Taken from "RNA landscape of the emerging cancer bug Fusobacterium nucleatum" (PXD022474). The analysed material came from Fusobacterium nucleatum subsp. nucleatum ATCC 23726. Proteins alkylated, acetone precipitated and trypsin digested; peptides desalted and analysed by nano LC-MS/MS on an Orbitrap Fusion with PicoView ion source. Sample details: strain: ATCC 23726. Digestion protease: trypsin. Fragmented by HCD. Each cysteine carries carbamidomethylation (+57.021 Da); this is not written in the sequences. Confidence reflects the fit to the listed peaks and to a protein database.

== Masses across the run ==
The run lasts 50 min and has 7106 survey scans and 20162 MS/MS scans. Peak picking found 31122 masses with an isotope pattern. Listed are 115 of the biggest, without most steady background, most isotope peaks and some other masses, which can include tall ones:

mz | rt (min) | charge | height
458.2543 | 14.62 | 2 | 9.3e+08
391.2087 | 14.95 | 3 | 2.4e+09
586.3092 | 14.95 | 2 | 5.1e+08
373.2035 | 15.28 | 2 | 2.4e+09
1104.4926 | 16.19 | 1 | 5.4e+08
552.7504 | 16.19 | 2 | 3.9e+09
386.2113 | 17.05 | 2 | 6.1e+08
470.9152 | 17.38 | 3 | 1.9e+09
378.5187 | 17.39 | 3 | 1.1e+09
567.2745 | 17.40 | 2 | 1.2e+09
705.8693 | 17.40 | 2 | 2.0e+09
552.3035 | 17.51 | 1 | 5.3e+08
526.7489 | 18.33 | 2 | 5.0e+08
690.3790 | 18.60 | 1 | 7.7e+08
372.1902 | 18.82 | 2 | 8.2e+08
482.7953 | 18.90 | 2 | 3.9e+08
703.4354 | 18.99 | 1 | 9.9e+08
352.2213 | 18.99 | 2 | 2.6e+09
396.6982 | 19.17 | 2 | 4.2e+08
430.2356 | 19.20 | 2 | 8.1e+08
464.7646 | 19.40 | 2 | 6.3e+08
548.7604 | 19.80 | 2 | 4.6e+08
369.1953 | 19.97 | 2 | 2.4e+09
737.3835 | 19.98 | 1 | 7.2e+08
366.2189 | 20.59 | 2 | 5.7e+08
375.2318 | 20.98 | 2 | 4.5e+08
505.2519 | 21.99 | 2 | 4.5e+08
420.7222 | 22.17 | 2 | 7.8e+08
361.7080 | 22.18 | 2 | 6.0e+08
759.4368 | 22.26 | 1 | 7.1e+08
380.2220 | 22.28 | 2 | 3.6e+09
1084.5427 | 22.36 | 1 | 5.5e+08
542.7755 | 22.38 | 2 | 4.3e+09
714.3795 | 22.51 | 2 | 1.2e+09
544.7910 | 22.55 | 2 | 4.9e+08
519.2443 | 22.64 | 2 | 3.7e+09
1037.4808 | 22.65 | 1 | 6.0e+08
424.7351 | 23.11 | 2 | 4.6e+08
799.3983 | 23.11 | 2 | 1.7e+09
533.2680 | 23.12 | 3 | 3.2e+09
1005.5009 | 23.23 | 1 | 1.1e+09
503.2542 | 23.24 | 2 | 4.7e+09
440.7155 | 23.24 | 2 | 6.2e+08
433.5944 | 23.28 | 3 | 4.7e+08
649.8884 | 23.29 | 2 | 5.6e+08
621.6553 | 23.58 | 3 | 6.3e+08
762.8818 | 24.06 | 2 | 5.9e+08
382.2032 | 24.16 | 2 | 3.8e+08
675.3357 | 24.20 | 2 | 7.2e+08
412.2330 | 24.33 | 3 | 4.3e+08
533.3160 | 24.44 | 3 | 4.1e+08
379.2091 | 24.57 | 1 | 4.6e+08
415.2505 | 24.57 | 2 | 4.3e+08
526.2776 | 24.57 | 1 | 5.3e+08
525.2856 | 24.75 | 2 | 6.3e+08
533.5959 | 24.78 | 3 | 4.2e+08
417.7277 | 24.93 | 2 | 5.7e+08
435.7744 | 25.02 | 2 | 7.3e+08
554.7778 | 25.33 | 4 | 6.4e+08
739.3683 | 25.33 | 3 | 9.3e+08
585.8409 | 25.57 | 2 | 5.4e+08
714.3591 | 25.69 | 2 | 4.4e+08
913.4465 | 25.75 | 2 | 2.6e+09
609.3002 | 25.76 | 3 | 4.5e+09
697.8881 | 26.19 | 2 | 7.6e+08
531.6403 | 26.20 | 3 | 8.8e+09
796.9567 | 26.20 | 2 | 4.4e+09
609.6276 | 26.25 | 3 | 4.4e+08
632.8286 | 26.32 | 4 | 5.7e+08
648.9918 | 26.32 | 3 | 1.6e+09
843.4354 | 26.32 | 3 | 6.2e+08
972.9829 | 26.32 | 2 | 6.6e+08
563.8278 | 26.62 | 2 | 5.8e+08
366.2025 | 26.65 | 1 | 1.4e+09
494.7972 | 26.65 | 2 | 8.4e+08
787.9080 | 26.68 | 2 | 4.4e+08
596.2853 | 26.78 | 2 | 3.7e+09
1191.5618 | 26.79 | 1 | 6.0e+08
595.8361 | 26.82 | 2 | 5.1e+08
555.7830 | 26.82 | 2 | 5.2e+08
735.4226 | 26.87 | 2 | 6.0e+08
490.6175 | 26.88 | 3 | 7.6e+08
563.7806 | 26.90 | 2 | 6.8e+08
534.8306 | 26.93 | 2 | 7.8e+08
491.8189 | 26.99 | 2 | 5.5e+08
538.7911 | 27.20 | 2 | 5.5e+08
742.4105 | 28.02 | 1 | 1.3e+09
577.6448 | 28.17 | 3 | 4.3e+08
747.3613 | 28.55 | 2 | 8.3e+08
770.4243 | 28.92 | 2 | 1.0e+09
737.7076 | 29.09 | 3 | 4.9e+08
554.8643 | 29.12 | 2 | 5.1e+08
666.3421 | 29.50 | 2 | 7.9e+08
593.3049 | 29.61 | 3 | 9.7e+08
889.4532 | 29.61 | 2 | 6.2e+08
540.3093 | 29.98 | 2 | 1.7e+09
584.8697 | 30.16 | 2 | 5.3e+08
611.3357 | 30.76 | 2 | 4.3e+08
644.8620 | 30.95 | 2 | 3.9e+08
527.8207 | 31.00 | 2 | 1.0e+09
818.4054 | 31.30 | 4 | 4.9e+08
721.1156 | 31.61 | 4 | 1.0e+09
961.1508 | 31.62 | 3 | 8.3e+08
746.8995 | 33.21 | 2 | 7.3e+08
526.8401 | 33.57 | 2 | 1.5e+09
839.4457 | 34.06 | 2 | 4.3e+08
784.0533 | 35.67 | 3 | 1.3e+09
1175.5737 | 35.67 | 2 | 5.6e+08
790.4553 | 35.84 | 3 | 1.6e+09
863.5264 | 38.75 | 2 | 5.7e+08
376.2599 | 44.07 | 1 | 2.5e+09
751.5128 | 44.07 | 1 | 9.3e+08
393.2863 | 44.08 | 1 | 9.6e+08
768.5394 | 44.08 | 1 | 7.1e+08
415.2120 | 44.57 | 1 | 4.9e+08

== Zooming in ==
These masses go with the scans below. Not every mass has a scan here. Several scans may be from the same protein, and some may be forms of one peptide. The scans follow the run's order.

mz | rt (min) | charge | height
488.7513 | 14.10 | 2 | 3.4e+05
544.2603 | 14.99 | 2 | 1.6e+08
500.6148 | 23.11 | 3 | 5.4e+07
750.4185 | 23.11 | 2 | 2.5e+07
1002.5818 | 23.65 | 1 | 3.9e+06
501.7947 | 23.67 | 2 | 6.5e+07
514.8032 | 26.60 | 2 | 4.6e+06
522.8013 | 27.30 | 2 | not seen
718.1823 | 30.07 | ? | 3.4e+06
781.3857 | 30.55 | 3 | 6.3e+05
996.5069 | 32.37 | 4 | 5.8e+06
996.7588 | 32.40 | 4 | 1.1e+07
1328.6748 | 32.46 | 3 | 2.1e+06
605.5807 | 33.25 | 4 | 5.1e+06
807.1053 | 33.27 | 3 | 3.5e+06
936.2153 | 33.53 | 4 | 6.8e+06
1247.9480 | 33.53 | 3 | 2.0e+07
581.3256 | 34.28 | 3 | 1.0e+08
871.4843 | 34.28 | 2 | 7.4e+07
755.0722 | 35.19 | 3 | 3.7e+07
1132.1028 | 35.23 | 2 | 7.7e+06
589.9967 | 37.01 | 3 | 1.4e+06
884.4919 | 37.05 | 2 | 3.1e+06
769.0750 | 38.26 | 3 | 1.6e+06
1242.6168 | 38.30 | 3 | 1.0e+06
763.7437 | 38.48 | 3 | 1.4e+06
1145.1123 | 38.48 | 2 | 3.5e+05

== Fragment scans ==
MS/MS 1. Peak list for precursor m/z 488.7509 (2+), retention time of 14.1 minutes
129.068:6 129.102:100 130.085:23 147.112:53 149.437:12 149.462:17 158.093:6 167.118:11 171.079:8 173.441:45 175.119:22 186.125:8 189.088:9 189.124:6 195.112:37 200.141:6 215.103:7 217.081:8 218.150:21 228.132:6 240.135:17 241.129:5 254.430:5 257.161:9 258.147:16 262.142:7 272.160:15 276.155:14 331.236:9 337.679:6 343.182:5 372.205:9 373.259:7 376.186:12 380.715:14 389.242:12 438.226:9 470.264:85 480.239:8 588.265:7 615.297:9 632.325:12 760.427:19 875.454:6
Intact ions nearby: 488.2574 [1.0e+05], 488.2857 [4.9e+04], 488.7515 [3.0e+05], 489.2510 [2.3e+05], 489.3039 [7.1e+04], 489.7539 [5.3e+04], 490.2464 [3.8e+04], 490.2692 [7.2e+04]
Assignments: {"y1-H2O": 129.102, "y1-NH3": 130.085, "y1": 147.112, "a2": 189.088, "b2": 217.081, "y2-H2O": 258.147, "y2": 276.155, "y6-NH3++": 372.205, "y6++": 380.715, "y3": 389.242, "y7++": 438.226, "parent-NH3++": 480.239, "b5": 588.265, "y5-NH3": 615.297, "y5": 632.325, "y6": 760.427, "y7": 875.454}
Candidates: {"TDKQDLEK": 0.99}

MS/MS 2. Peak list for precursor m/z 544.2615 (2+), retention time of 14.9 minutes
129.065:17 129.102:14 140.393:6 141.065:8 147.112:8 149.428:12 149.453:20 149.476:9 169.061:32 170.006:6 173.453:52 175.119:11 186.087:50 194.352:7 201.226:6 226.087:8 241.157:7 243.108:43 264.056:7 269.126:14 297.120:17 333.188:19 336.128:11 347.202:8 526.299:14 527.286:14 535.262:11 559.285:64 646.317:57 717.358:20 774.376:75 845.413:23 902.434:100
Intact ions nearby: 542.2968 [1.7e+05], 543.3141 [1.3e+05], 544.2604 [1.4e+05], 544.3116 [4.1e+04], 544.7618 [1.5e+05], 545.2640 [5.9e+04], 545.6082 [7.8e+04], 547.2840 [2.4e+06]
Assignments: {"internal GA": 129.065, "b2-NH3": 169.061, "y1": 175.119, "b2": 186.087, "b3": 243.108, "b4-NH3": 297.120, "y3": 333.188, "y5": 559.285, "y6": 646.317, "y7": 717.358, "y8": 774.376, "y9": 845.413, "y10": 902.434}
Candidates: {"GQGAGASPETGR": 0.99}

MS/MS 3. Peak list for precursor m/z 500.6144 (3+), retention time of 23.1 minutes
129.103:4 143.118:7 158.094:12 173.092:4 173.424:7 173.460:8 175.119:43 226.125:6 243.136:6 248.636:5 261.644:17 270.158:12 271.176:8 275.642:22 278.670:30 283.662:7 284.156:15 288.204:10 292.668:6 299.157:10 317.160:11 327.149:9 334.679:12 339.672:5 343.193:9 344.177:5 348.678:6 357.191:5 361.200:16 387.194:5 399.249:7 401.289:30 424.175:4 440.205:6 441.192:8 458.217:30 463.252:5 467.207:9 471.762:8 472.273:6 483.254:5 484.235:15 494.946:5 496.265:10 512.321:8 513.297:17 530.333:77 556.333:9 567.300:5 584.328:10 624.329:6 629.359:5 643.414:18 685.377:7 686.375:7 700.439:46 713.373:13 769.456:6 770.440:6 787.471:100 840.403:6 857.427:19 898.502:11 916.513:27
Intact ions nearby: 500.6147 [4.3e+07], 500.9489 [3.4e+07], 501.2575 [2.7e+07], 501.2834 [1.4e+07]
Assignments: {"y1-NH3": 158.094, "y1": 175.119, "internal IE": 243.136, "b4-NH3++": 248.636, "y2-NH3": 271.176, "b5-H2O++": 283.662, "b5-NH3++": 284.156, "y2": 288.204, "b5++": 292.668, "b6-NH3++": 348.678, "b6++": 357.191, "b3": 399.249, "y3": 401.289, "parent-NH3+++": 494.946, "b4-NH3": 496.265, "y4-H2O": 512.321, "b4": 513.297, "y4": 530.333, "a5": 556.333, "b5-NH3": 567.300, "b5": 584.328, "y5": 643.414, "a6": 685.377, "y6": 700.439, "b6": 713.373, "y7-H2O": 769.456, "y7-NH3": 770.440, "y7": 787.471, "b8-NH3": 840.403, "b8": 857.427, "y8-H2O": 898.502, "y8": 916.513}
Candidates: {"RKNNAESGIELLR": 0.99}

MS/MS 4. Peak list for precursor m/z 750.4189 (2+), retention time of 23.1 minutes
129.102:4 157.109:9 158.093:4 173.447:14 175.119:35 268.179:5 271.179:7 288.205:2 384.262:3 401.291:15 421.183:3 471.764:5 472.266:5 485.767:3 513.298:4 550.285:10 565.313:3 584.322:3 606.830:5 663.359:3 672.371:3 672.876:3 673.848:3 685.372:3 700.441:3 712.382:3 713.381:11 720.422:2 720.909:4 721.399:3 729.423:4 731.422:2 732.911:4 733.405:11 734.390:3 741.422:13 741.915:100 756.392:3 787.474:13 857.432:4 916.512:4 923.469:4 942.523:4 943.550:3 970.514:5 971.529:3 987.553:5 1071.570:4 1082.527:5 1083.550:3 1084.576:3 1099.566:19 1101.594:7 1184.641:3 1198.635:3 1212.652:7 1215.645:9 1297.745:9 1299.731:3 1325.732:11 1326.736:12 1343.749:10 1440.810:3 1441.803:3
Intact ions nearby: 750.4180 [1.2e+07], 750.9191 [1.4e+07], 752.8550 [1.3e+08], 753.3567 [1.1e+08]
Same neutral mass as scan 3, in a different charge state and at about the same time. Shared peaks include scan 3's b6, b8, y1, y2, y3, y6, y7 and y8.
Assignments: {"y1-H2O": 157.109, "y1-NH3": 158.093, "y1": 175.119, "b2-NH3": 268.179, "y2-NH3": 271.179, "y2": 288.205, "y3-NH3": 384.262, "y3": 401.291, "y9-NH3++": 485.767, "b4": 513.298, "b10++": 550.285, "b5": 584.322, "b11++": 606.830, "b12++": 663.359, "y12++": 672.371, "y12++ M+1": 672.876, "y6": 700.441, "b6": 713.381, "parent-H2O++": 741.422, "parent-NH3++": 741.915, "y7": 787.474, "b8": 857.432, "y8": 916.512, "a9": 942.523, "b9": 970.514, "y9": 987.553, "a10": 1071.570, "b10-NH3": 1082.527, "y10-NH3": 1084.576, "b10": 1099.566, "y10": 1101.594, "y11-NH3": 1198.635, "b11": 1212.652, "y11": 1215.645, "b12": 1325.732, "y12-NH3": 1326.736, "y12": 1343.749}
Candidates: {"RKNNAESGIELLR": 0.99}

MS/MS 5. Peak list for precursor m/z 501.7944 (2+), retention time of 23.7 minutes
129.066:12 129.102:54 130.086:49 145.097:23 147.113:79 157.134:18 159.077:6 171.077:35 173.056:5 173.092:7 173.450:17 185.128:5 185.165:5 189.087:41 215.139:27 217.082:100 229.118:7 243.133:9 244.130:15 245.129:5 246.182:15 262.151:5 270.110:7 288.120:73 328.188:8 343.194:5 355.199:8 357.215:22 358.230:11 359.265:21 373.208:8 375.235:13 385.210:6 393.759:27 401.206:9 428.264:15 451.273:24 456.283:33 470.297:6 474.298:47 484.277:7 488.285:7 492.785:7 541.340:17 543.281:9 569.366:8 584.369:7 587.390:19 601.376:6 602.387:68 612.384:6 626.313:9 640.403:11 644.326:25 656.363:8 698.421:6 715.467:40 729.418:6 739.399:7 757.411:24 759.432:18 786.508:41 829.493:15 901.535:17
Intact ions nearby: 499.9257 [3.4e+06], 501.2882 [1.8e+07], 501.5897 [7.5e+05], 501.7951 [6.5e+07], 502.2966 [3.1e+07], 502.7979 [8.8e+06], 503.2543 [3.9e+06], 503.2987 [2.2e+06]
Assignments: {"y1-H2O": 129.102, "y1-NH3": 130.086, "y1": 147.113, "internal AI-CO": 157.134, "internal AI": 185.128, "a2": 189.087, "b2": 217.082, "internal DL": 229.118, "internal KD": 244.130, "y2": 246.182, "b3-H2O": 270.110, "b3": 288.120, "internal DLV": 328.188, "internal IKD": 357.215, "y3": 359.265, "a4": 373.208, "y7++": 393.759, "b4": 401.206, "y8++": 451.273, "y4-H2O": 456.283, "internal IKDL": 470.297, "y4": 474.298, "parent-H2O++": 492.785, "y5": 602.387, "b6-H2O": 626.313, "b6": 644.326, "y6": 715.467, "a7": 729.418, "b7-H2O": 739.399, "b7": 757.411, "y7": 786.508, "y8": 901.535}
Candidates: {"TDAIKDLVK": 0.99}

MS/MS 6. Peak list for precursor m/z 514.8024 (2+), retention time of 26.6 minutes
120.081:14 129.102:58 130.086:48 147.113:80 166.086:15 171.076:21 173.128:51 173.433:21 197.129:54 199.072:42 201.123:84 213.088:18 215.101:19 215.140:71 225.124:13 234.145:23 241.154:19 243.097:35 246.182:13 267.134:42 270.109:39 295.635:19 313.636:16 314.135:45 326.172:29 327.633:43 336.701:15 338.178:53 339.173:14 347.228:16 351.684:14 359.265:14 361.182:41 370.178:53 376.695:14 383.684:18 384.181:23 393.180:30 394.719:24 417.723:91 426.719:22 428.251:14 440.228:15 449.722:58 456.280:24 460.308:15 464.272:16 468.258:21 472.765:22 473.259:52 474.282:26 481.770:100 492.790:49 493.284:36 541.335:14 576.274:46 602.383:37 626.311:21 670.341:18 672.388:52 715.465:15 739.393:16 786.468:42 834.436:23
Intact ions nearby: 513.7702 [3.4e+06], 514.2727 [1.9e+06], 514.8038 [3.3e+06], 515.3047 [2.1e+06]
Against scan 5, this peptide measures about 26.02 Da heavier. Shared peaks include that scan's y1, y2, y3, y5 and y6. Moved by the same mass: that scan's b2 to 243.097, b3 to 314.135, b6 to 670.341.
Assignments: {"y1-H2O": 129.102, "y1-NH3": 130.086, "y1": 147.113, "a2": 215.101, "b2": 243.097, "y2": 246.182, "b3": 314.135, "y3": 359.265, "y4-H2O": 456.280, "y5": 602.383, "b6": 670.341, "y6": 715.465}
Candidates: {"[Delta:H(2)C(2)]-TDAIKDLVK": 0.80}

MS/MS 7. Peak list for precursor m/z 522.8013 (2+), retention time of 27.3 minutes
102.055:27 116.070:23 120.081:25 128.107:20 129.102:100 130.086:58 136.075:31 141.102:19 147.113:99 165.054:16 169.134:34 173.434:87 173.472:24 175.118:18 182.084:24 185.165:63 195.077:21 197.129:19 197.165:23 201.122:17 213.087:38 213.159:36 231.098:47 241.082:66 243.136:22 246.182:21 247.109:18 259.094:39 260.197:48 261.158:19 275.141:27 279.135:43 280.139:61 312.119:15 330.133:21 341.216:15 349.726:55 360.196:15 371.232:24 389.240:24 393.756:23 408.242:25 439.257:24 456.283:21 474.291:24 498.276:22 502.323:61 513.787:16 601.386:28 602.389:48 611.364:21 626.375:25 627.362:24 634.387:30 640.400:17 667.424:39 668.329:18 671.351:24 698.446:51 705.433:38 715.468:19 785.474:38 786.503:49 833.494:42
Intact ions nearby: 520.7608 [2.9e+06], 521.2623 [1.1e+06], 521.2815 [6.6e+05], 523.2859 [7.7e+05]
Relative to scan 5, this peptide measures about 42.01 Da heavier. Shared peaks include scan 5's y1, y2, y4, y5, y6, y7 and y7++. Shifted by that mass: scan 5's b2 to 259.094, b3 to 330.133.
Assignments: {"a1": 116.070, "y1-H2O": 129.102, "y1-NH3": 130.086, "y1": 147.113, "a2": 231.098, "b2-H2O": 241.082, "y2": 246.182, "b2": 259.094, "b3-H2O": 312.119, "b3": 330.133, "y6-NH3++": 349.726, "y7++": 393.756, "y4-H2O": 456.283, "y4": 474.291, "parent-H2O++": 513.787, "y5": 602.389, "b6-H2O": 668.329, "y6-NH3": 698.446, "y6": 715.468, "y7": 786.503}
Candidates: {"[Acetyl]-TDAIKDLVK": 0.99}

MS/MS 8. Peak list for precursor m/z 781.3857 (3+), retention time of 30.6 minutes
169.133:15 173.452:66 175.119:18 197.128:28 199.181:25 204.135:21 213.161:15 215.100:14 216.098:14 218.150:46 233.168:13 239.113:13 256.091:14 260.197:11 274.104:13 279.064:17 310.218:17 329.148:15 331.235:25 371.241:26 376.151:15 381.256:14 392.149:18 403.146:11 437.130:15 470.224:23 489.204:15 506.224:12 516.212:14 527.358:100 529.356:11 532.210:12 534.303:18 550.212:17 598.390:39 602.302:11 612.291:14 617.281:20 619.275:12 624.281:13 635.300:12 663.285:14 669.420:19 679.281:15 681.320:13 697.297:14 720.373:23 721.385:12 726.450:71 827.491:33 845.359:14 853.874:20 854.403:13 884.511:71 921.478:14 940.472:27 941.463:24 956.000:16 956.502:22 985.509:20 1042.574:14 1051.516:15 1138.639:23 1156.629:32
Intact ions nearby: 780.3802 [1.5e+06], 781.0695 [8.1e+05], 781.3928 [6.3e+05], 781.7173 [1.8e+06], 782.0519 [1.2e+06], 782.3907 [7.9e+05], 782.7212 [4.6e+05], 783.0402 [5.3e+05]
Assignments: {"internal PV-CO": 169.133, "internal PV": 197.128, "internal VI": 213.161, "internal GGT": 216.098, "y2": 218.150, "b3-H2O": 256.091, "b3": 274.104, "internal DM[Dioxidation]": 279.064, "y3": 331.235, "internal DM[Dioxidation]L": 392.149, "b4": 437.130, "y5": 527.358, "b5-H2O": 532.210, "b5": 550.212, "y6": 598.390, "y7": 669.420, "b6-H2O": 679.281, "b6": 697.297, "y8": 726.450, "y9": 827.491, "y10": 884.511, "y12": 1042.574, "y14-H2O": 1138.639, "y14": 1156.629}
Candidates: {"GTDM[Dioxidation]LFITAGM[Oxidation]GGGTGTGAAPVIAK": 0.90}

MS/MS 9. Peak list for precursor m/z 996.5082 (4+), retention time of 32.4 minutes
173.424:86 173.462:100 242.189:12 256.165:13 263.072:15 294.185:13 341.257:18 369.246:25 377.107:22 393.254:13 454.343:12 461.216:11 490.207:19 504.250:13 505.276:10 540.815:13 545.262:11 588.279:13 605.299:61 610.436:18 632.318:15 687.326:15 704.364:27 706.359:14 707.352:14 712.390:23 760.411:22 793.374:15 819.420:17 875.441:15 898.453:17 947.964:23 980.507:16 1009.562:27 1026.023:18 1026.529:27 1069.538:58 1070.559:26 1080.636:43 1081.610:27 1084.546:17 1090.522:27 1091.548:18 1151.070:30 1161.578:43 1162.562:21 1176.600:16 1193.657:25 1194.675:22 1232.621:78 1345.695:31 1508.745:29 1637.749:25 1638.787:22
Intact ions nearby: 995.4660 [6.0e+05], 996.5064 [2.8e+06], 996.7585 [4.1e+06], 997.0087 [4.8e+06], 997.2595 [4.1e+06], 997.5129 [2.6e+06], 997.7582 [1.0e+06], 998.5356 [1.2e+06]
Compared with scan 1, this peptide measures about 3006.52 Da heavier. Shared peaks include that scan's y5, y6 and y7.
Assignments: {"b2": 242.189, "internal IAA": 256.165, "internal DM[Oxidation]": 263.072, "b3": 341.257, "b4": 454.343, "b13++": 540.815, "b6": 610.436, "y5": 632.318, "y6": 760.411, "y14++": 819.420, "y7": 875.441, "y17++": 947.964, "parent-CH4SO++++": 980.507, "b12": 1009.562, "y19++": 1026.023, "y19++ M+1": 1026.529, "y20++": 1069.538, "b13": 1080.636, "y9": 1090.522, "y21++": 1151.070, "y10": 1161.578, "y11": 1232.621, "y12": 1345.695, "y13": 1508.745}
Candidates: {"IKVIGVGGGGGNAINDM[Oxidation]LYSGVTGVEYIAANTDKQDLEK": 0.99}

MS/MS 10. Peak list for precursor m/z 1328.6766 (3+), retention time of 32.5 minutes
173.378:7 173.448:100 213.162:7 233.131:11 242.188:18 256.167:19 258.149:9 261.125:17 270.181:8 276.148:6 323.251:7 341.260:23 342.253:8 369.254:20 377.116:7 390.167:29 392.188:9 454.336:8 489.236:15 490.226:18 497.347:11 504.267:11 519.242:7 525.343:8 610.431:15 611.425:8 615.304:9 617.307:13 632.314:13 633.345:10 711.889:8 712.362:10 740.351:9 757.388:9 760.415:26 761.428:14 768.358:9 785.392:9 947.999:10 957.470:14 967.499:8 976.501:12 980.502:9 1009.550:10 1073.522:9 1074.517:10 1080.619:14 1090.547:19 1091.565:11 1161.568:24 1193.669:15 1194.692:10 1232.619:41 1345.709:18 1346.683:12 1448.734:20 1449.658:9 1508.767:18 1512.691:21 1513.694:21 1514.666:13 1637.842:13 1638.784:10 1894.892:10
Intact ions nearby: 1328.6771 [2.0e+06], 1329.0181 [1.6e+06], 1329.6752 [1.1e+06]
Assignments: {"b2": 242.188, "internal IAA": 256.167, "y2-H2O": 258.149, "internal VIG": 270.181, "b3": 341.260, "internal NDM[Oxidation]": 377.116, "b4": 454.336, "y4": 504.267, "b6": 610.431, "y5-NH3": 615.304, "y5": 632.314, "b16++": 711.889, "y6": 760.415, "b17++": 785.392, "y8": 976.501, "y9-NH3": 1073.522, "y9-NH3 M+1": 1074.517, "b13": 1080.619, "y9": 1090.547, "y10": 1161.568, "y11": 1232.619, "y12": 1345.709, "y13": 1508.767}
Candidates: {"IKVIGVGGGGGNAINDM[Oxidation]LYSGVTGVEYIAANTDKQDLEK via the M+1 peak": 0.90}

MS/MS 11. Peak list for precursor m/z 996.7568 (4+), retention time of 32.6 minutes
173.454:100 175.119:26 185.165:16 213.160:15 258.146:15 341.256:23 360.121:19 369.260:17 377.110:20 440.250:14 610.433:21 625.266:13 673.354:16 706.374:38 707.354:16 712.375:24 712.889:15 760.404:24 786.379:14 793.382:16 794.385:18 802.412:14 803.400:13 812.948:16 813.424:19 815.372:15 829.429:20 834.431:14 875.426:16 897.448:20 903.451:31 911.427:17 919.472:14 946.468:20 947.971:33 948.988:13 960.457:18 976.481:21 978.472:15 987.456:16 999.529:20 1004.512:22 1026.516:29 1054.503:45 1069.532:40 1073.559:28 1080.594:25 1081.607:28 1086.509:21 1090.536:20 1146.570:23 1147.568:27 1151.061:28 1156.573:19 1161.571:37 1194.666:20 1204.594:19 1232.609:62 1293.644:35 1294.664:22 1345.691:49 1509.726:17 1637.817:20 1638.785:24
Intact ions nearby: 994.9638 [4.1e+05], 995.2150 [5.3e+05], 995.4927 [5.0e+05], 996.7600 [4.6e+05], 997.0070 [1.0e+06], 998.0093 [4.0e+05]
Against scan 9, this peptide measures about 0.99 Da heavier. Shared peaks include that scan's b6, y9, y10, y11, y12, y17++, y20++ and y21++. Shifted by that mass: that scan's b13 to 1081.607.
Assignments: {"y2-H2O": 258.146, "b3": 341.256, "internal NDM[Oxidation]": 377.110, "b6": 610.433, "y12++": 673.354, "b16++": 712.375, "y16++": 897.448, "y17++": 947.971, "y8": 976.481, "y20++": 1069.532, "b13": 1081.607, "y9": 1090.536, "y21++": 1151.061, "y10": 1161.571, "b14": 1194.666, "y11": 1232.609, "y12": 1345.691, "y14": 1637.817}
Candidates: {"IKVIGVGGGGGN[Deamidated]AINDM[Oxidation]LYSGVTGVEYIAANTDKQDLEK": 0.75}

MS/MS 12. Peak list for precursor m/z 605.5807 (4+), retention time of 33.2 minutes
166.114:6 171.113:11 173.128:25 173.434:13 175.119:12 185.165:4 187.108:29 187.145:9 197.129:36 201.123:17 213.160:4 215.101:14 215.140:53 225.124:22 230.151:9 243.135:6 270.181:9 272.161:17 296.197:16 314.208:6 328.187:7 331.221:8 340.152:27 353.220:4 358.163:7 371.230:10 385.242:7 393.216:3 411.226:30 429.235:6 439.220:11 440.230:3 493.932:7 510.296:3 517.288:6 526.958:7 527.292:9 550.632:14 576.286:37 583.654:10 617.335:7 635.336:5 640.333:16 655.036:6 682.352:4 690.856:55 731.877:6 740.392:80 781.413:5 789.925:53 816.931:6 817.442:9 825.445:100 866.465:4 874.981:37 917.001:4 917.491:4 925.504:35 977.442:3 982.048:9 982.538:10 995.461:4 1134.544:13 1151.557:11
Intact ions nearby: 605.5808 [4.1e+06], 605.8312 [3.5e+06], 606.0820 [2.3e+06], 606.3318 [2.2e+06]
Assignments: {"y2++": 166.114, "internal VA": 171.113, "internal TV-CO": 173.128, "y1": 175.119, "internal VL-CO": 185.165, "internal DV-CO": 187.108, "internal TV": 201.123, "internal VL": 213.160, "internal DV": 215.101, "a2": 215.140, "b2-H2O": 225.124, "internal TK": 230.151, "b2": 243.135, "internal VAV": 270.181, "internal TVA": 272.161, "internal VLT-H2O": 296.197, "internal VLT": 314.208, "internal LDV": 328.187, "y2": 331.221, "b3-H2O": 340.152, "b3": 358.163, "internal TVAV": 371.230, "internal DVLT": 429.235, "b4-H2O": 439.220, "y12+++": 493.932, "y4": 517.288, "y13+++": 526.958, "y13+++ M+1": 527.292, "y14+++": 550.632, "y9++": 576.286, "y15+++": 583.654, "y16+++": 617.335, "y10++": 640.333, "y17+++": 655.036, "y11-NH3++": 682.352, "y11++": 690.856, "y12-NH3++": 731.877, "y12++": 740.392, "y13-NH3++": 781.413, "y13++": 789.925, "y14-NH3++": 816.931, "y14++": 825.445, "y15-NH3++": 866.465, "y15++": 874.981, "y16++": 925.504, "y17++": 982.048, "y9-NH3": 1134.544, "y9": 1151.557}
Candidates: {"ELDVLTVAVVTKPFNFEGERR": 0.99}

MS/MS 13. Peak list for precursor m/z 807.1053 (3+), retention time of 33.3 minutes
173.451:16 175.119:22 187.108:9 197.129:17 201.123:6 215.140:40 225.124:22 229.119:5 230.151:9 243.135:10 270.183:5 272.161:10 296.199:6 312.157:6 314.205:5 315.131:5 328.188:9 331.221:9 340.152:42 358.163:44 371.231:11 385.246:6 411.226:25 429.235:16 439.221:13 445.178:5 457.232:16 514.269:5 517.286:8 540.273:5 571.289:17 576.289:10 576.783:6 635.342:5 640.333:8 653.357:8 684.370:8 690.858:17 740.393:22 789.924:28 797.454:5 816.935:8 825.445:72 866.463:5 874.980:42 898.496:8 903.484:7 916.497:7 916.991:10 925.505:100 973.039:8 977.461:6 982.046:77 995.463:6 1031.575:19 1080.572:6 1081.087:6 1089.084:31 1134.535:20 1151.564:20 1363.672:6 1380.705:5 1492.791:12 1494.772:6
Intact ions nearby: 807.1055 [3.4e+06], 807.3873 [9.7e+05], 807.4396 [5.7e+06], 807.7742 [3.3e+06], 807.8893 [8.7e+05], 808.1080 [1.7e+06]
The same neutral mass as scan 12, in a different charge state and at about the same time. The peaks in common include scan 12's y10++, y11++, y12++, y13++, y14++, y15++, y16++ and y17++.
Assignments: {"y1": 175.119, "internal TV": 201.123, "a2": 215.140, "b2-H2O": 225.124, "internal LD": 229.119, "internal TK": 230.151, "b2": 243.135, "internal VAV": 270.183, "internal TVA": 272.161, "internal LDV": 328.188, "y2": 331.221, "b3-H2O": 340.152, "b3": 358.163, "internal TVAV": 371.231, "internal LTVA": 385.246, "a4": 429.235, "b4-H2O": 439.221, "b4": 457.232, "y4": 517.286, "y9++": 576.289, "y10++": 640.333, "b6-H2O": 653.357, "y11++": 690.858, "y12++": 740.393, "y13++": 789.924, "y14-NH3++": 816.935, "y14++": 825.445, "y15-NH3++": 866.463, "y15++": 874.980, "y16-H2O++": 916.497, "y16-NH3++": 916.991, "y16++": 925.505, "y17-H2O++": 973.039, "y17++": 982.046, "y18++": 1031.575, "y19-NH3++": 1080.572, "y19++": 1089.084, "y9-NH3": 1134.535, "y9": 1151.564, "y11-NH3": 1363.672, "y11": 1380.705}
Candidates: {"ELDVLTVAVVTKPFNFEGERR": 0.99}

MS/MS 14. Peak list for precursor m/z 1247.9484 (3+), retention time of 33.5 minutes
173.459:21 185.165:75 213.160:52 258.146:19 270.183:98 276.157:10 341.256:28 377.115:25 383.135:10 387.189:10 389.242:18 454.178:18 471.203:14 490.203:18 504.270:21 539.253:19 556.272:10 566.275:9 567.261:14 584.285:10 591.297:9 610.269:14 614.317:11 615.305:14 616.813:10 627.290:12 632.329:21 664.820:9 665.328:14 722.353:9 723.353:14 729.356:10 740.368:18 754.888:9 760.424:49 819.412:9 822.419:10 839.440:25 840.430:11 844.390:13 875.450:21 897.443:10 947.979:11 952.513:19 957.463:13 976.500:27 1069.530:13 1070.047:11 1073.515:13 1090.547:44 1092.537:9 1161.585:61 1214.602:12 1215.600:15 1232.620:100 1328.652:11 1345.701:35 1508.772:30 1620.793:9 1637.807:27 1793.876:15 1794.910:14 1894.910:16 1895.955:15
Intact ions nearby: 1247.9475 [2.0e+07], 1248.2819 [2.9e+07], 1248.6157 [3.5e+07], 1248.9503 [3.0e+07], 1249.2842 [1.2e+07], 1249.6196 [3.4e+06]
Compared with scan 9, the neutral mass is about 241.18 Da lighter. The peaks in common include scan 9's y7, y10, y11, y12, y13, y14++, y17++ and y20++. Moved by the same mass: scan 9's b4 to 213.160 (b2 here), b13 to 839.440 (b11 here).
Assignments: {"a2": 185.165, "b2": 213.160, "y2-H2O": 258.146, "b3": 270.183, "y2": 276.157, "internal NDM[Oxidation]": 377.115, "internal TGVE": 387.189, "y3": 389.242, "y4": 504.270, "y5-H2O": 614.317, "y5-NH3": 615.305, "y11++": 616.813, "y5": 632.329, "y13++": 754.888, "y6": 760.424, "y14++": 819.412, "b11-NH3": 822.419, "b11": 839.440, "y7": 875.450, "y16++": 897.443, "y17++": 947.979, "y8": 976.500, "y20++": 1069.530, "y9-NH3": 1073.515, "y9": 1090.547, "y10": 1161.585, "y11-H2O": 1214.602, "y11-NH3": 1215.600, "y11": 1232.620, "y12": 1345.701, "y13": 1508.772, "y14-NH3": 1620.793, "y14": 1637.807}
Candidates: {"VIGVGGGGGNAINDM[Oxidation]LYSGVTGVEYIAANTDKQDLEK": 0.99}

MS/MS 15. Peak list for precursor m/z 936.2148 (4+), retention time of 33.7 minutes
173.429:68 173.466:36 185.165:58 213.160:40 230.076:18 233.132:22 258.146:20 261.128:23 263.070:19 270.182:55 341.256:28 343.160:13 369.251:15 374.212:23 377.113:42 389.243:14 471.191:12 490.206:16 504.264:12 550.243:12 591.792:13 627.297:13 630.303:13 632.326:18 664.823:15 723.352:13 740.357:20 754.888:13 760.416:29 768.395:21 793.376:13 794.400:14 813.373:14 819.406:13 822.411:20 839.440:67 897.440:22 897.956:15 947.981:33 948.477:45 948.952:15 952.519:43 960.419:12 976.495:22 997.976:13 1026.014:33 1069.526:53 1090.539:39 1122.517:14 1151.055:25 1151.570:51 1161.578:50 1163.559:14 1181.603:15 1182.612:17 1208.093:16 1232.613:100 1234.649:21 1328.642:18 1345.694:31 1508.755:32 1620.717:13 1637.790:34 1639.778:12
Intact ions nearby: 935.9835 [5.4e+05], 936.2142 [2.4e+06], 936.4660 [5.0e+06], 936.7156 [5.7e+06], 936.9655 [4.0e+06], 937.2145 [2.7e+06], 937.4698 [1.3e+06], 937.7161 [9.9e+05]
Same neutral mass as scan 14, at another charge and at about the same time. The peaks in common include scan 14's y12, y13, y13++, y14, y14++, y16++, y17++ and y20++.
Assignments: {"a2": 185.165, "b2": 213.160, "internal ND": 230.076, "internal M[Oxidation]L-CO": 233.132, "y2-H2O": 258.146, "internal M[Oxidation]L": 261.128, "internal DM[Oxidation]": 263.070, "b3": 270.182, "a4": 341.256, "internal IND": 343.160, "b4": 369.251, "internal NDM[Oxidation]": 377.113, "y3": 389.243, "y4": 504.264, "y5": 632.326, "y13++": 754.888, "y6": 760.416, "b10": 768.395, "y14++": 819.406, "b11-NH3": 822.411, "b11": 839.440, "y16++": 897.440, "y17++": 947.981, "y17++ M+1": 948.477, "b12": 952.519, "y8": 976.495, "y19++": 1026.014, "y20++": 1069.526, "y9": 1090.539, "y21++": 1151.055, "y10": 1161.578, "b14-H2O": 1163.559, "b14": 1181.603, "b14 M+1": 1182.612, "y11": 1232.613, "b15": 1328.642, "y12": 1345.694, "y13": 1508.755, "y14": 1637.790}
Candidates: {"VIGVGGGGGNAINDM[Oxidation]LYSGVTGVEYIAANTDKQDLEK": 0.99}

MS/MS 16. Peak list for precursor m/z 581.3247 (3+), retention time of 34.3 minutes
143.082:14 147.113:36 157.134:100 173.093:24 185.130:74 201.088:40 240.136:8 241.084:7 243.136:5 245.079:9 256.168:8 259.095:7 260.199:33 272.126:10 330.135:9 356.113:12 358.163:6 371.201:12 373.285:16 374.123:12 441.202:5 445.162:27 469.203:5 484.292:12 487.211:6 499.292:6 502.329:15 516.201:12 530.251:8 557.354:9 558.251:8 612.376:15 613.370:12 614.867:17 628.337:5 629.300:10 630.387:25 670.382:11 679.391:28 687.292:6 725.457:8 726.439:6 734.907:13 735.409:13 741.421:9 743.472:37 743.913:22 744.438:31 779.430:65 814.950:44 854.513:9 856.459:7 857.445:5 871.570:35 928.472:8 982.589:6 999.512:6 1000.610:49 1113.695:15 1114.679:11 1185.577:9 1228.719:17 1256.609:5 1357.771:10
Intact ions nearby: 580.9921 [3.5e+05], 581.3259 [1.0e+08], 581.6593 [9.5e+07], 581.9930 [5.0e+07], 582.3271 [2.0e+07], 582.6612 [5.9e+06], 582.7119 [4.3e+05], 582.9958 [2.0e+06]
Assignments: {"internal AA": 143.082, "y1": 147.113, "a2": 157.134, "internal AE-CO": 173.093, "b2": 185.130, "internal AE": 201.088, "internal EE-H2O": 241.084, "internal IE": 243.136, "internal ED": 245.079, "b3": 256.168, "internal EE": 259.095, "y2": 260.199, "internal AAE": 272.126, "internal AEE": 330.135, "internal EED-H2O": 356.113, "internal EDI": 358.163, "y3": 373.285, "internal EED": 374.123, "internal AEED": 445.162, "internal EEDI": 487.211, "internal EKIQ": 499.292, "y4": 502.329, "y9++": 557.354, "y5-H2O": 612.376, "y5-NH3": 613.370, "y10++": 614.867, "y5": 630.387, "y11-H2O++": 670.382, "y11++": 679.391, "y6-H2O": 725.457, "y6-NH3": 726.439, "y12-H2O++": 734.907, "y12-H2O++ M+1": 735.409, "y6": 743.472, "y12++": 743.913, "y13++": 779.430, "y14++": 814.950, "y7": 871.570, "b9": 999.512, "y8": 1000.610, "y9": 1113.695, "y10": 1228.719, "y11": 1357.771}
Candidates: {"LAAEEDIEKIQELLK": 0.99}

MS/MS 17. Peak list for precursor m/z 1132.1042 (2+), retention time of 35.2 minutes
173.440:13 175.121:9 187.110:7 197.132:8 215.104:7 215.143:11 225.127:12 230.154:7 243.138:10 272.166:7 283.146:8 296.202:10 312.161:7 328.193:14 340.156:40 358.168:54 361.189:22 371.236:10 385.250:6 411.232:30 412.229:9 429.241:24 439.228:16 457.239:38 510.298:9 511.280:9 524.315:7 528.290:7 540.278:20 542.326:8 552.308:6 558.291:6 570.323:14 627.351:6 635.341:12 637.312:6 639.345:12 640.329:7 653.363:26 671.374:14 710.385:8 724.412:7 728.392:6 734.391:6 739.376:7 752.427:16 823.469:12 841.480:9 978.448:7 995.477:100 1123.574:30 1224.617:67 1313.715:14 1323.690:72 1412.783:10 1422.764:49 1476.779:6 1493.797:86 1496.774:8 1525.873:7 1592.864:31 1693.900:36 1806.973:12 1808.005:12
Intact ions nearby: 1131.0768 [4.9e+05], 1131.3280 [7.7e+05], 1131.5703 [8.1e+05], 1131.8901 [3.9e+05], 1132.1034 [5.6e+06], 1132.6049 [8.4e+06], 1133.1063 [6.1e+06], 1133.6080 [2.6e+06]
Compared with scan 12, this peptide measures about 156.10 Da lighter. The peaks in common include that scan's b2, b3 and y1. Shifted by that mass: that scan's y4 to 361.189 (y3 here), y9 to 995.477 (y8 here).
Assignments: {"y1": 175.121, "internal DV-CO": 187.110, "internal DV": 215.104, "a2": 215.143, "b2-H2O": 225.127, "internal TK": 230.154, "b2": 243.138, "internal TVA": 272.166, "internal LDV": 328.193, "b3-H2O": 340.156, "b3": 358.168, "y3": 361.189, "internal TVAV": 371.236, "internal LTVA": 385.250, "a4": 429.241, "b4-H2O": 439.228, "b4": 457.239, "a5": 542.326, "b5-H2O": 552.308, "b5": 570.323, "y5": 637.312, "b6-H2O": 653.363, "b6": 671.374, "b7-H2O": 752.427, "b8-H2O": 823.469, "b8": 841.480, "y8-NH3": 978.448, "y8": 995.477, "y9": 1123.574, "y10": 1224.617, "y11": 1323.690, "y12": 1422.764, "y13-NH3": 1476.779, "y13": 1493.797, "y14": 1592.864, "y15": 1693.900}
Candidates: {"ELDVLTVAVVTKPFNFEGER": 0.99}

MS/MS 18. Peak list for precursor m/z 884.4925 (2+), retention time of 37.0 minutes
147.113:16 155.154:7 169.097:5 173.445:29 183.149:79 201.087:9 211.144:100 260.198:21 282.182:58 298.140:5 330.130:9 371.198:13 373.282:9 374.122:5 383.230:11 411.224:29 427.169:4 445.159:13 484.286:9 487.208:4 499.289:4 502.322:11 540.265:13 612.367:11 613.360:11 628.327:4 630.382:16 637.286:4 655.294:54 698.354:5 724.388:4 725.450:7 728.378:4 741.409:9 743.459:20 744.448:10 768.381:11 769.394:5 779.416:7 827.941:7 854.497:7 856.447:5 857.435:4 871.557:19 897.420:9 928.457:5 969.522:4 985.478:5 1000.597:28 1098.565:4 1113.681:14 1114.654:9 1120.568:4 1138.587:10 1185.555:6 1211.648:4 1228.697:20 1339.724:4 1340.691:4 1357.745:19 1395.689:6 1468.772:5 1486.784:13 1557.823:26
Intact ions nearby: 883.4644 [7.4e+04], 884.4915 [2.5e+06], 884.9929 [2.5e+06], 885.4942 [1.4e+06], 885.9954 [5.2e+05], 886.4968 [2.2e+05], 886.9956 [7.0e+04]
Compared with scan 16, the neutral mass is about 26.02 Da heavier. Recurring here: scan 16's y5, y6, y7, y8, y9, y10, y11 and y13++. Moved by the same mass: scan 16's b2 to 211.144, b3 to 282.182.
Assignments: {"y1": 147.113, "a2": 183.149, "internal AE": 201.087, "b2": 211.144, "y2": 260.198, "b3": 282.182, "internal AEE": 330.130, "y3": 373.282, "a4": 383.230, "b4": 411.224, "internal AEED": 445.159, "internal EKIQ": 499.289, "y4": 502.322, "b5": 540.265, "y5-H2O": 612.367, "y5-NH3": 613.360, "y5": 630.382, "b6-H2O": 637.286, "b6": 655.294, "b12++": 698.354, "y6-H2O": 725.450, "y6": 743.459, "b7": 768.381, "y13++": 779.416, "y7": 871.557, "b8": 897.420, "y8": 1000.597, "y9": 1113.681, "b10-H2O": 1120.568, "b10": 1138.587, "y10": 1228.697, "y11-H2O": 1339.724, "y11": 1357.745, "b12": 1395.689, "y12-H2O": 1468.772, "y12": 1486.784, "y13": 1557.823}
Candidates: {"[Delta:H(2)C(2)]-LAAEEDIEKIQELLK": 0.85}

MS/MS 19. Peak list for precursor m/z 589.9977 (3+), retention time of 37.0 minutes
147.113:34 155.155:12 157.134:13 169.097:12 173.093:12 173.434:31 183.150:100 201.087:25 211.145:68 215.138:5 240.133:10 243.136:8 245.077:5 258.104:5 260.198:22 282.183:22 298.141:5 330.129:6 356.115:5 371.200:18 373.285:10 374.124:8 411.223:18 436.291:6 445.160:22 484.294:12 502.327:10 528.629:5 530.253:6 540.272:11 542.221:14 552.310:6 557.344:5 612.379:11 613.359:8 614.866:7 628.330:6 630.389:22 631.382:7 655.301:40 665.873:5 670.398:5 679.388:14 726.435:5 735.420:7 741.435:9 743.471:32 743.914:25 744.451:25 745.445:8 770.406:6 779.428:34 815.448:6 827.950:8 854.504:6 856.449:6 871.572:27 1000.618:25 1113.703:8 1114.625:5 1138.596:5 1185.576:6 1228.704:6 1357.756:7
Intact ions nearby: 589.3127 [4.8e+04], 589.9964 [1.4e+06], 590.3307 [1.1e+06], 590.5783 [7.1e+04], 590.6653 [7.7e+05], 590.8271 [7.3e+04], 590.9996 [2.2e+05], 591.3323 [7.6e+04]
The same neutral mass as scan 18, at another charge and at about the same time. Shared peaks include scan 18's y5, y6, y7, y8, y9, y10, y11 and y13++.
Assignments: {"y1": 147.113, "internal AE-CO": 173.093, "a2": 183.150, "internal AE": 201.087, "b2": 211.145, "internal IE": 243.136, "internal ED": 245.077, "y2": 260.198, "b3": 282.183, "internal AEE": 330.129, "y3": 373.285, "internal EED": 374.124, "b4": 411.223, "y7++": 436.291, "internal AEED": 445.160, "y4": 502.327, "b5": 540.272, "y9++": 557.344, "y5-H2O": 612.379, "y5-NH3": 613.359, "y10++": 614.866, "y5": 630.389, "b6": 655.301, "y11++": 679.388, "y6-NH3": 726.435, "y6": 743.471, "y12++": 743.914, "y13-H2O++": 770.406, "y13++": 779.428, "y7": 871.572, "y8": 1000.618, "y9": 1113.703, "b10": 1138.596, "y10": 1228.704, "y11": 1357.756}
Candidates: {"[Delta:H(2)C(2)]-LAAEEDIEKIQELLK": 0.85}

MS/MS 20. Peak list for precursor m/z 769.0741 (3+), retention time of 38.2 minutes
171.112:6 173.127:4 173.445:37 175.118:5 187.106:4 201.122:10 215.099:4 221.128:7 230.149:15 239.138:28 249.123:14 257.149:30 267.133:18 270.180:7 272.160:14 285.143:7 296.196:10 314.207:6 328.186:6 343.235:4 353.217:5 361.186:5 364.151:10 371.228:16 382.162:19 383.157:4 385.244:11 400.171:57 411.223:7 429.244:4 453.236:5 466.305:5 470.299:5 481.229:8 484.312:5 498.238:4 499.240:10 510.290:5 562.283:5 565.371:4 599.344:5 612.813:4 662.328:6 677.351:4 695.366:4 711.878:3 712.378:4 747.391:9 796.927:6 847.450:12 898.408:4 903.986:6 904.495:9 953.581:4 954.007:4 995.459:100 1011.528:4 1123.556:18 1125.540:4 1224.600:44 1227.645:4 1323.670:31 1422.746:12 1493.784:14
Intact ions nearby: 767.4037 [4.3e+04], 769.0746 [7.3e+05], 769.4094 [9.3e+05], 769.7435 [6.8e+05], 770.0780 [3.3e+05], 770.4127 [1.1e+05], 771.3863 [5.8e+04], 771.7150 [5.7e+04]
Against scan 17, the neutral mass is about 42.01 Da heavier. Recurring here: scan 17's y1, y3, y8, y9, y10, y11, y12 and y13. Shifted by that mass: scan 17's b2 to 285.143, b3 to 400.171, b4 to 499.240.
Assignments: {"internal VA": 171.112, "internal TV-CO": 173.127, "y1": 175.118, "internal TV": 201.122, "internal TK": 230.149, "a2": 257.149, "b2-H2O": 267.133, "internal VAV": 270.180, "internal TVA": 272.160, "b2": 285.143, "internal VLT-H2O": 296.196, "internal VLT": 314.207, "internal LDV": 328.186, "y3": 361.186, "internal TVAV": 371.228, "b3-H2O": 382.162, "internal LTVA": 385.244, "b3": 400.171, "b4-H2O": 481.229, "y8++": 498.238, "b4": 499.240, "y9++": 562.283, "y10++": 612.813, "y11++": 662.328, "b6-H2O": 695.366, "y12++": 711.878, "y12++ M+1": 712.378, "y13++": 747.391, "y14++": 796.927, "y15++": 847.450, "y7": 898.408, "y16++": 903.986, "y16++ M+1": 904.495, "y8": 995.459, "y9": 1123.556, "y10": 1224.600, "y11": 1323.670, "y12": 1422.746, "y13": 1493.784}
Candidates: {"[Acetyl]-ELDVLTVAVVTKPFNFEGER": 0.60}

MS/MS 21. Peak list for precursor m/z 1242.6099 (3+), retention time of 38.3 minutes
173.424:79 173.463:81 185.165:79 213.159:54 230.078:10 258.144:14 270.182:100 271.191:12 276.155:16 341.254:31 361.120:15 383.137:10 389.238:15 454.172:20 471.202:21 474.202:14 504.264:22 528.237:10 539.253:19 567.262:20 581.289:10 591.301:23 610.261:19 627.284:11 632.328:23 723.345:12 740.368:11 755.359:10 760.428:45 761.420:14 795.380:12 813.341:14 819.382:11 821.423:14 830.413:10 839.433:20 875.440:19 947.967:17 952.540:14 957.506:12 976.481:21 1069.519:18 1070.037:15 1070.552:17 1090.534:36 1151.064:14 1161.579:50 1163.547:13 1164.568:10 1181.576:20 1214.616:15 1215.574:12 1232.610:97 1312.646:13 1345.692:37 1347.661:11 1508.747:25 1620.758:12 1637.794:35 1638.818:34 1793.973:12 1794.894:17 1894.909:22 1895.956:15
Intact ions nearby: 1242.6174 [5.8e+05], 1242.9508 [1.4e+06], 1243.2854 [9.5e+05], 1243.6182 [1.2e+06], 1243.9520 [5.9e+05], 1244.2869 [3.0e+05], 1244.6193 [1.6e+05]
Compared with scan 14, this peptide measures about 16.02 Da lighter. The peaks in common include scan 14's y9, y10, y11, y12, y13, y14, y17++ and y20++.
Assignments: {"a2": 185.165, "b2": 213.159, "internal ND": 230.078, "y2-H2O": 258.144, "b3": 270.182, "y2": 276.155, "y3": 389.238, "internal INDM": 474.202, "y4": 504.264, "y10++": 581.289, "y5": 632.328, "y6": 760.428, "b11-H2O": 821.423, "b11": 839.433, "y7": 875.440, "y17++": 947.967, "y8": 976.481, "y20++": 1069.519, "y9": 1090.534, "y21++": 1151.064, "y10": 1161.579, "b14-NH3": 1164.568, "b14": 1181.576, "y11-H2O": 1214.616, "y11-NH3": 1215.574, "y11": 1232.610, "b15": 1312.646, "y12": 1345.692, "y13": 1508.747, "y14-NH3": 1620.758, "y14": 1637.794, "y17": 1894.909}
Candidates: {"VIGVGGGGGNAINDMLYSGVTGVEYIAANTDKQDLEK": 0.90}

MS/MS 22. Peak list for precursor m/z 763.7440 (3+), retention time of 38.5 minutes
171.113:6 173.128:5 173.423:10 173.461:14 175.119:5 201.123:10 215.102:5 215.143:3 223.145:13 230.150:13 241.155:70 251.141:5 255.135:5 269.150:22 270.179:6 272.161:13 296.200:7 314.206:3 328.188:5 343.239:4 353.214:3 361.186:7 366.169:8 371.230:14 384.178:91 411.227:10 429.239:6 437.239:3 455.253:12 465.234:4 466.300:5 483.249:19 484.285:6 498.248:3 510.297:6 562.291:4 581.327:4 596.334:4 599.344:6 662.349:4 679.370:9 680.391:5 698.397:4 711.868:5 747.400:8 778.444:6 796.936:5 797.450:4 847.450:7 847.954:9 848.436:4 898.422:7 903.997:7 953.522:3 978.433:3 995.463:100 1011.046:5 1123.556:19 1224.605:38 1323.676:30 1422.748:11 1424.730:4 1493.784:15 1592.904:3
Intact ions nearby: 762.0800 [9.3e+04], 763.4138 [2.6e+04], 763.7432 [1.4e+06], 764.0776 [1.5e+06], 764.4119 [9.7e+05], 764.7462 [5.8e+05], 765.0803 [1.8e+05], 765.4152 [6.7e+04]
Relative to scan 17, this peptide measures about 26.02 Da heavier. Shared peaks include that scan's y1, y3, y8, y9, y10, y11, y12 and y13. Moved by the same mass: that scan's b2 to 269.150, b3 to 384.178, b4 to 483.249, b5 to 596.334.
Assignments: {"internal VA": 171.113, "internal TV-CO": 173.128, "y1": 175.119, "internal TV": 201.123, "internal DV": 215.102, "internal TK": 230.150, "a2": 241.155, "b2-H2O": 251.141, "b2": 269.150, "internal TVA": 272.161, "internal LDV": 328.188, "y3": 361.186, "b3-H2O": 366.169, "internal TVAV": 371.230, "b3": 384.178, "internal DVLT": 429.239, "a4": 455.253, "b4-H2O": 465.234, "b4": 483.249, "y9++": 562.291, "b5": 596.334, "y11++": 662.349, "b6-H2O": 679.370, "y12++": 711.868, "y13++": 747.400, "b7-H2O": 778.444, "y14++": 796.936, "y15++": 847.450, "y15++ M+1": 847.954, "y7": 898.422, "y16++": 903.997, "y17++": 953.522, "y8-NH3": 978.433, "y8": 995.463, "y18++": 1011.046, "y9": 1123.556, "y10": 1224.605, "y11": 1323.676, "y12": 1422.748, "y13": 1493.784}
Candidates: {"[Delta:H(2)C(2)]-ELDVLTVAVVTKPFNFEGER": 0.80}

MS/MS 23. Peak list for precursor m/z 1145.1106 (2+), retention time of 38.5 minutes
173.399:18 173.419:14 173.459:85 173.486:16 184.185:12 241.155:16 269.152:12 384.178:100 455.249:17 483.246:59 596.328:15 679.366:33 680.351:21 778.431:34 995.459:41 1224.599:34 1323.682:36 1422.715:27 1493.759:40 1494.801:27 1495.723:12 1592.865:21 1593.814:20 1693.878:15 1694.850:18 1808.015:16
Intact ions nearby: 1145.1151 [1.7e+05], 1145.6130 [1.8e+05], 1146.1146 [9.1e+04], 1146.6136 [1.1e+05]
Compared with scan 17, the neutral mass is about 26.01 Da heavier. Recurring here: scan 17's y8, y10, y11, y14 and y15. Moved by the same mass: that scan's b2 to 269.152, b3 to 384.178, b4 to 483.246, b5 to 596.328.
Assignments: {"a2": 241.155, "b2": 269.152, "b3": 384.178, "a4": 455.249, "b4": 483.246, "b5": 596.328, "b6-H2O": 679.366, "b7-H2O": 778.431, "y8": 995.459, "y10": 1224.599, "y11": 1323.682, "y12": 1422.715, "y13": 1493.759, "y14": 1592.865, "y15": 1693.878}
Candidates: {"[Delta:H(2)C(2)]-ELDVLTVAVVTKPFNFEGER": 0.90}

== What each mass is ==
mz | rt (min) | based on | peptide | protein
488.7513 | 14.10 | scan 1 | TDKQDLEK | ftsZ
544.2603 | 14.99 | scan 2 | GQGAGASPETGR | ftsZ
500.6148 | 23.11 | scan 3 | RKNNAESGIELLR | ftsZ
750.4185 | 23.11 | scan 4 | RKNNAESGIELLR | ftsZ
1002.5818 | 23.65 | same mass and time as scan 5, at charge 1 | TDAIKDLVK | ftsZ
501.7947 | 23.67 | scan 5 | TDAIKDLVK | ftsZ
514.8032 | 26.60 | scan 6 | [Delta:H(2)C(2)]-TDAIKDLVK (uncertain) | ftsZ, if the peptide is right
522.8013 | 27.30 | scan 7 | [Acetyl]-TDAIKDLVK | ftsZ
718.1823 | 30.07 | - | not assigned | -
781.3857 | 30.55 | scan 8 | GTDM[Dioxidation]LFITAGM[Oxidation]GGGTGTGAAPVIAK | ftsZ
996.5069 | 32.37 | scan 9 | IKVIGVGGGGGNAINDM[Oxidation]LYSGVTGVEYIAANTDKQDLEK | ftsZ
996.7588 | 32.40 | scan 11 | IKVIGVGGGGGN[Deamidated]AINDM[Oxidation]LYSGVTGVEYIAANTDKQDLEK (uncertain) | ftsZ, if the peptide is right
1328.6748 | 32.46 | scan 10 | IKVIGVGGGGGNAINDM[Oxidation]LYSGVTGVEYIAANTDKQDLEK via the M+1 peak | ftsZ
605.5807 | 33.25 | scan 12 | ELDVLTVAVVTKPFNFEGERR | ftsZ
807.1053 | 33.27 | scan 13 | ELDVLTVAVVTKPFNFEGERR | ftsZ
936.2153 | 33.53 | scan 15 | VIGVGGGGGNAINDM[Oxidation]LYSGVTGVEYIAANTDKQDLEK | ftsZ
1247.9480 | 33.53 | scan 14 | VIGVGGGGGNAINDM[Oxidation]LYSGVTGVEYIAANTDKQDLEK | ftsZ
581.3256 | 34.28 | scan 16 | LAAEEDIEKIQELLK | ftsZ
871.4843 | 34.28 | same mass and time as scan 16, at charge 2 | LAAEEDIEKIQELLK | ftsZ
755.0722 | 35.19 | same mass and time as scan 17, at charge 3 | ELDVLTVAVVTKPFNFEGER | ftsZ
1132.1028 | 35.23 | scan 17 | ELDVLTVAVVTKPFNFEGER | ftsZ
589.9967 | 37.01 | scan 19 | [Delta:H(2)C(2)]-LAAEEDIEKIQELLK | ftsZ
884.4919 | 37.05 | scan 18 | [Delta:H(2)C(2)]-LAAEEDIEKIQELLK | ftsZ
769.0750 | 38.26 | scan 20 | [Acetyl]-ELDVLTVAVVTKPFNFEGER (uncertain) | ftsZ, if the peptide is right
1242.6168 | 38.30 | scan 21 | VIGVGGGGGNAINDMLYSGVTGVEYIAANTDKQDLEK | ftsZ
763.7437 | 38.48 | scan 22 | [Delta:H(2)C(2)]-ELDVLTVAVVTKPFNFEGER (uncertain) | ftsZ, if the peptide is right
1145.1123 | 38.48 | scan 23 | [Delta:H(2)C(2)]-ELDVLTVAVVTKPFNFEGER | ftsZ

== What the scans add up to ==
- Scans 1, 2, 3, 4, 5, 7, 8, 9, 10, 12, 13, 14, 15, 16, 17, 18, 19, 21 and 23: 10 peptides of Cell division protein FtsZ (ftsZ, D5RBA6). These scans cover residues 2-49, 65-116 and 120-152 of its 360 residues. Scans 6, 11, 20 and 22 may belong here too.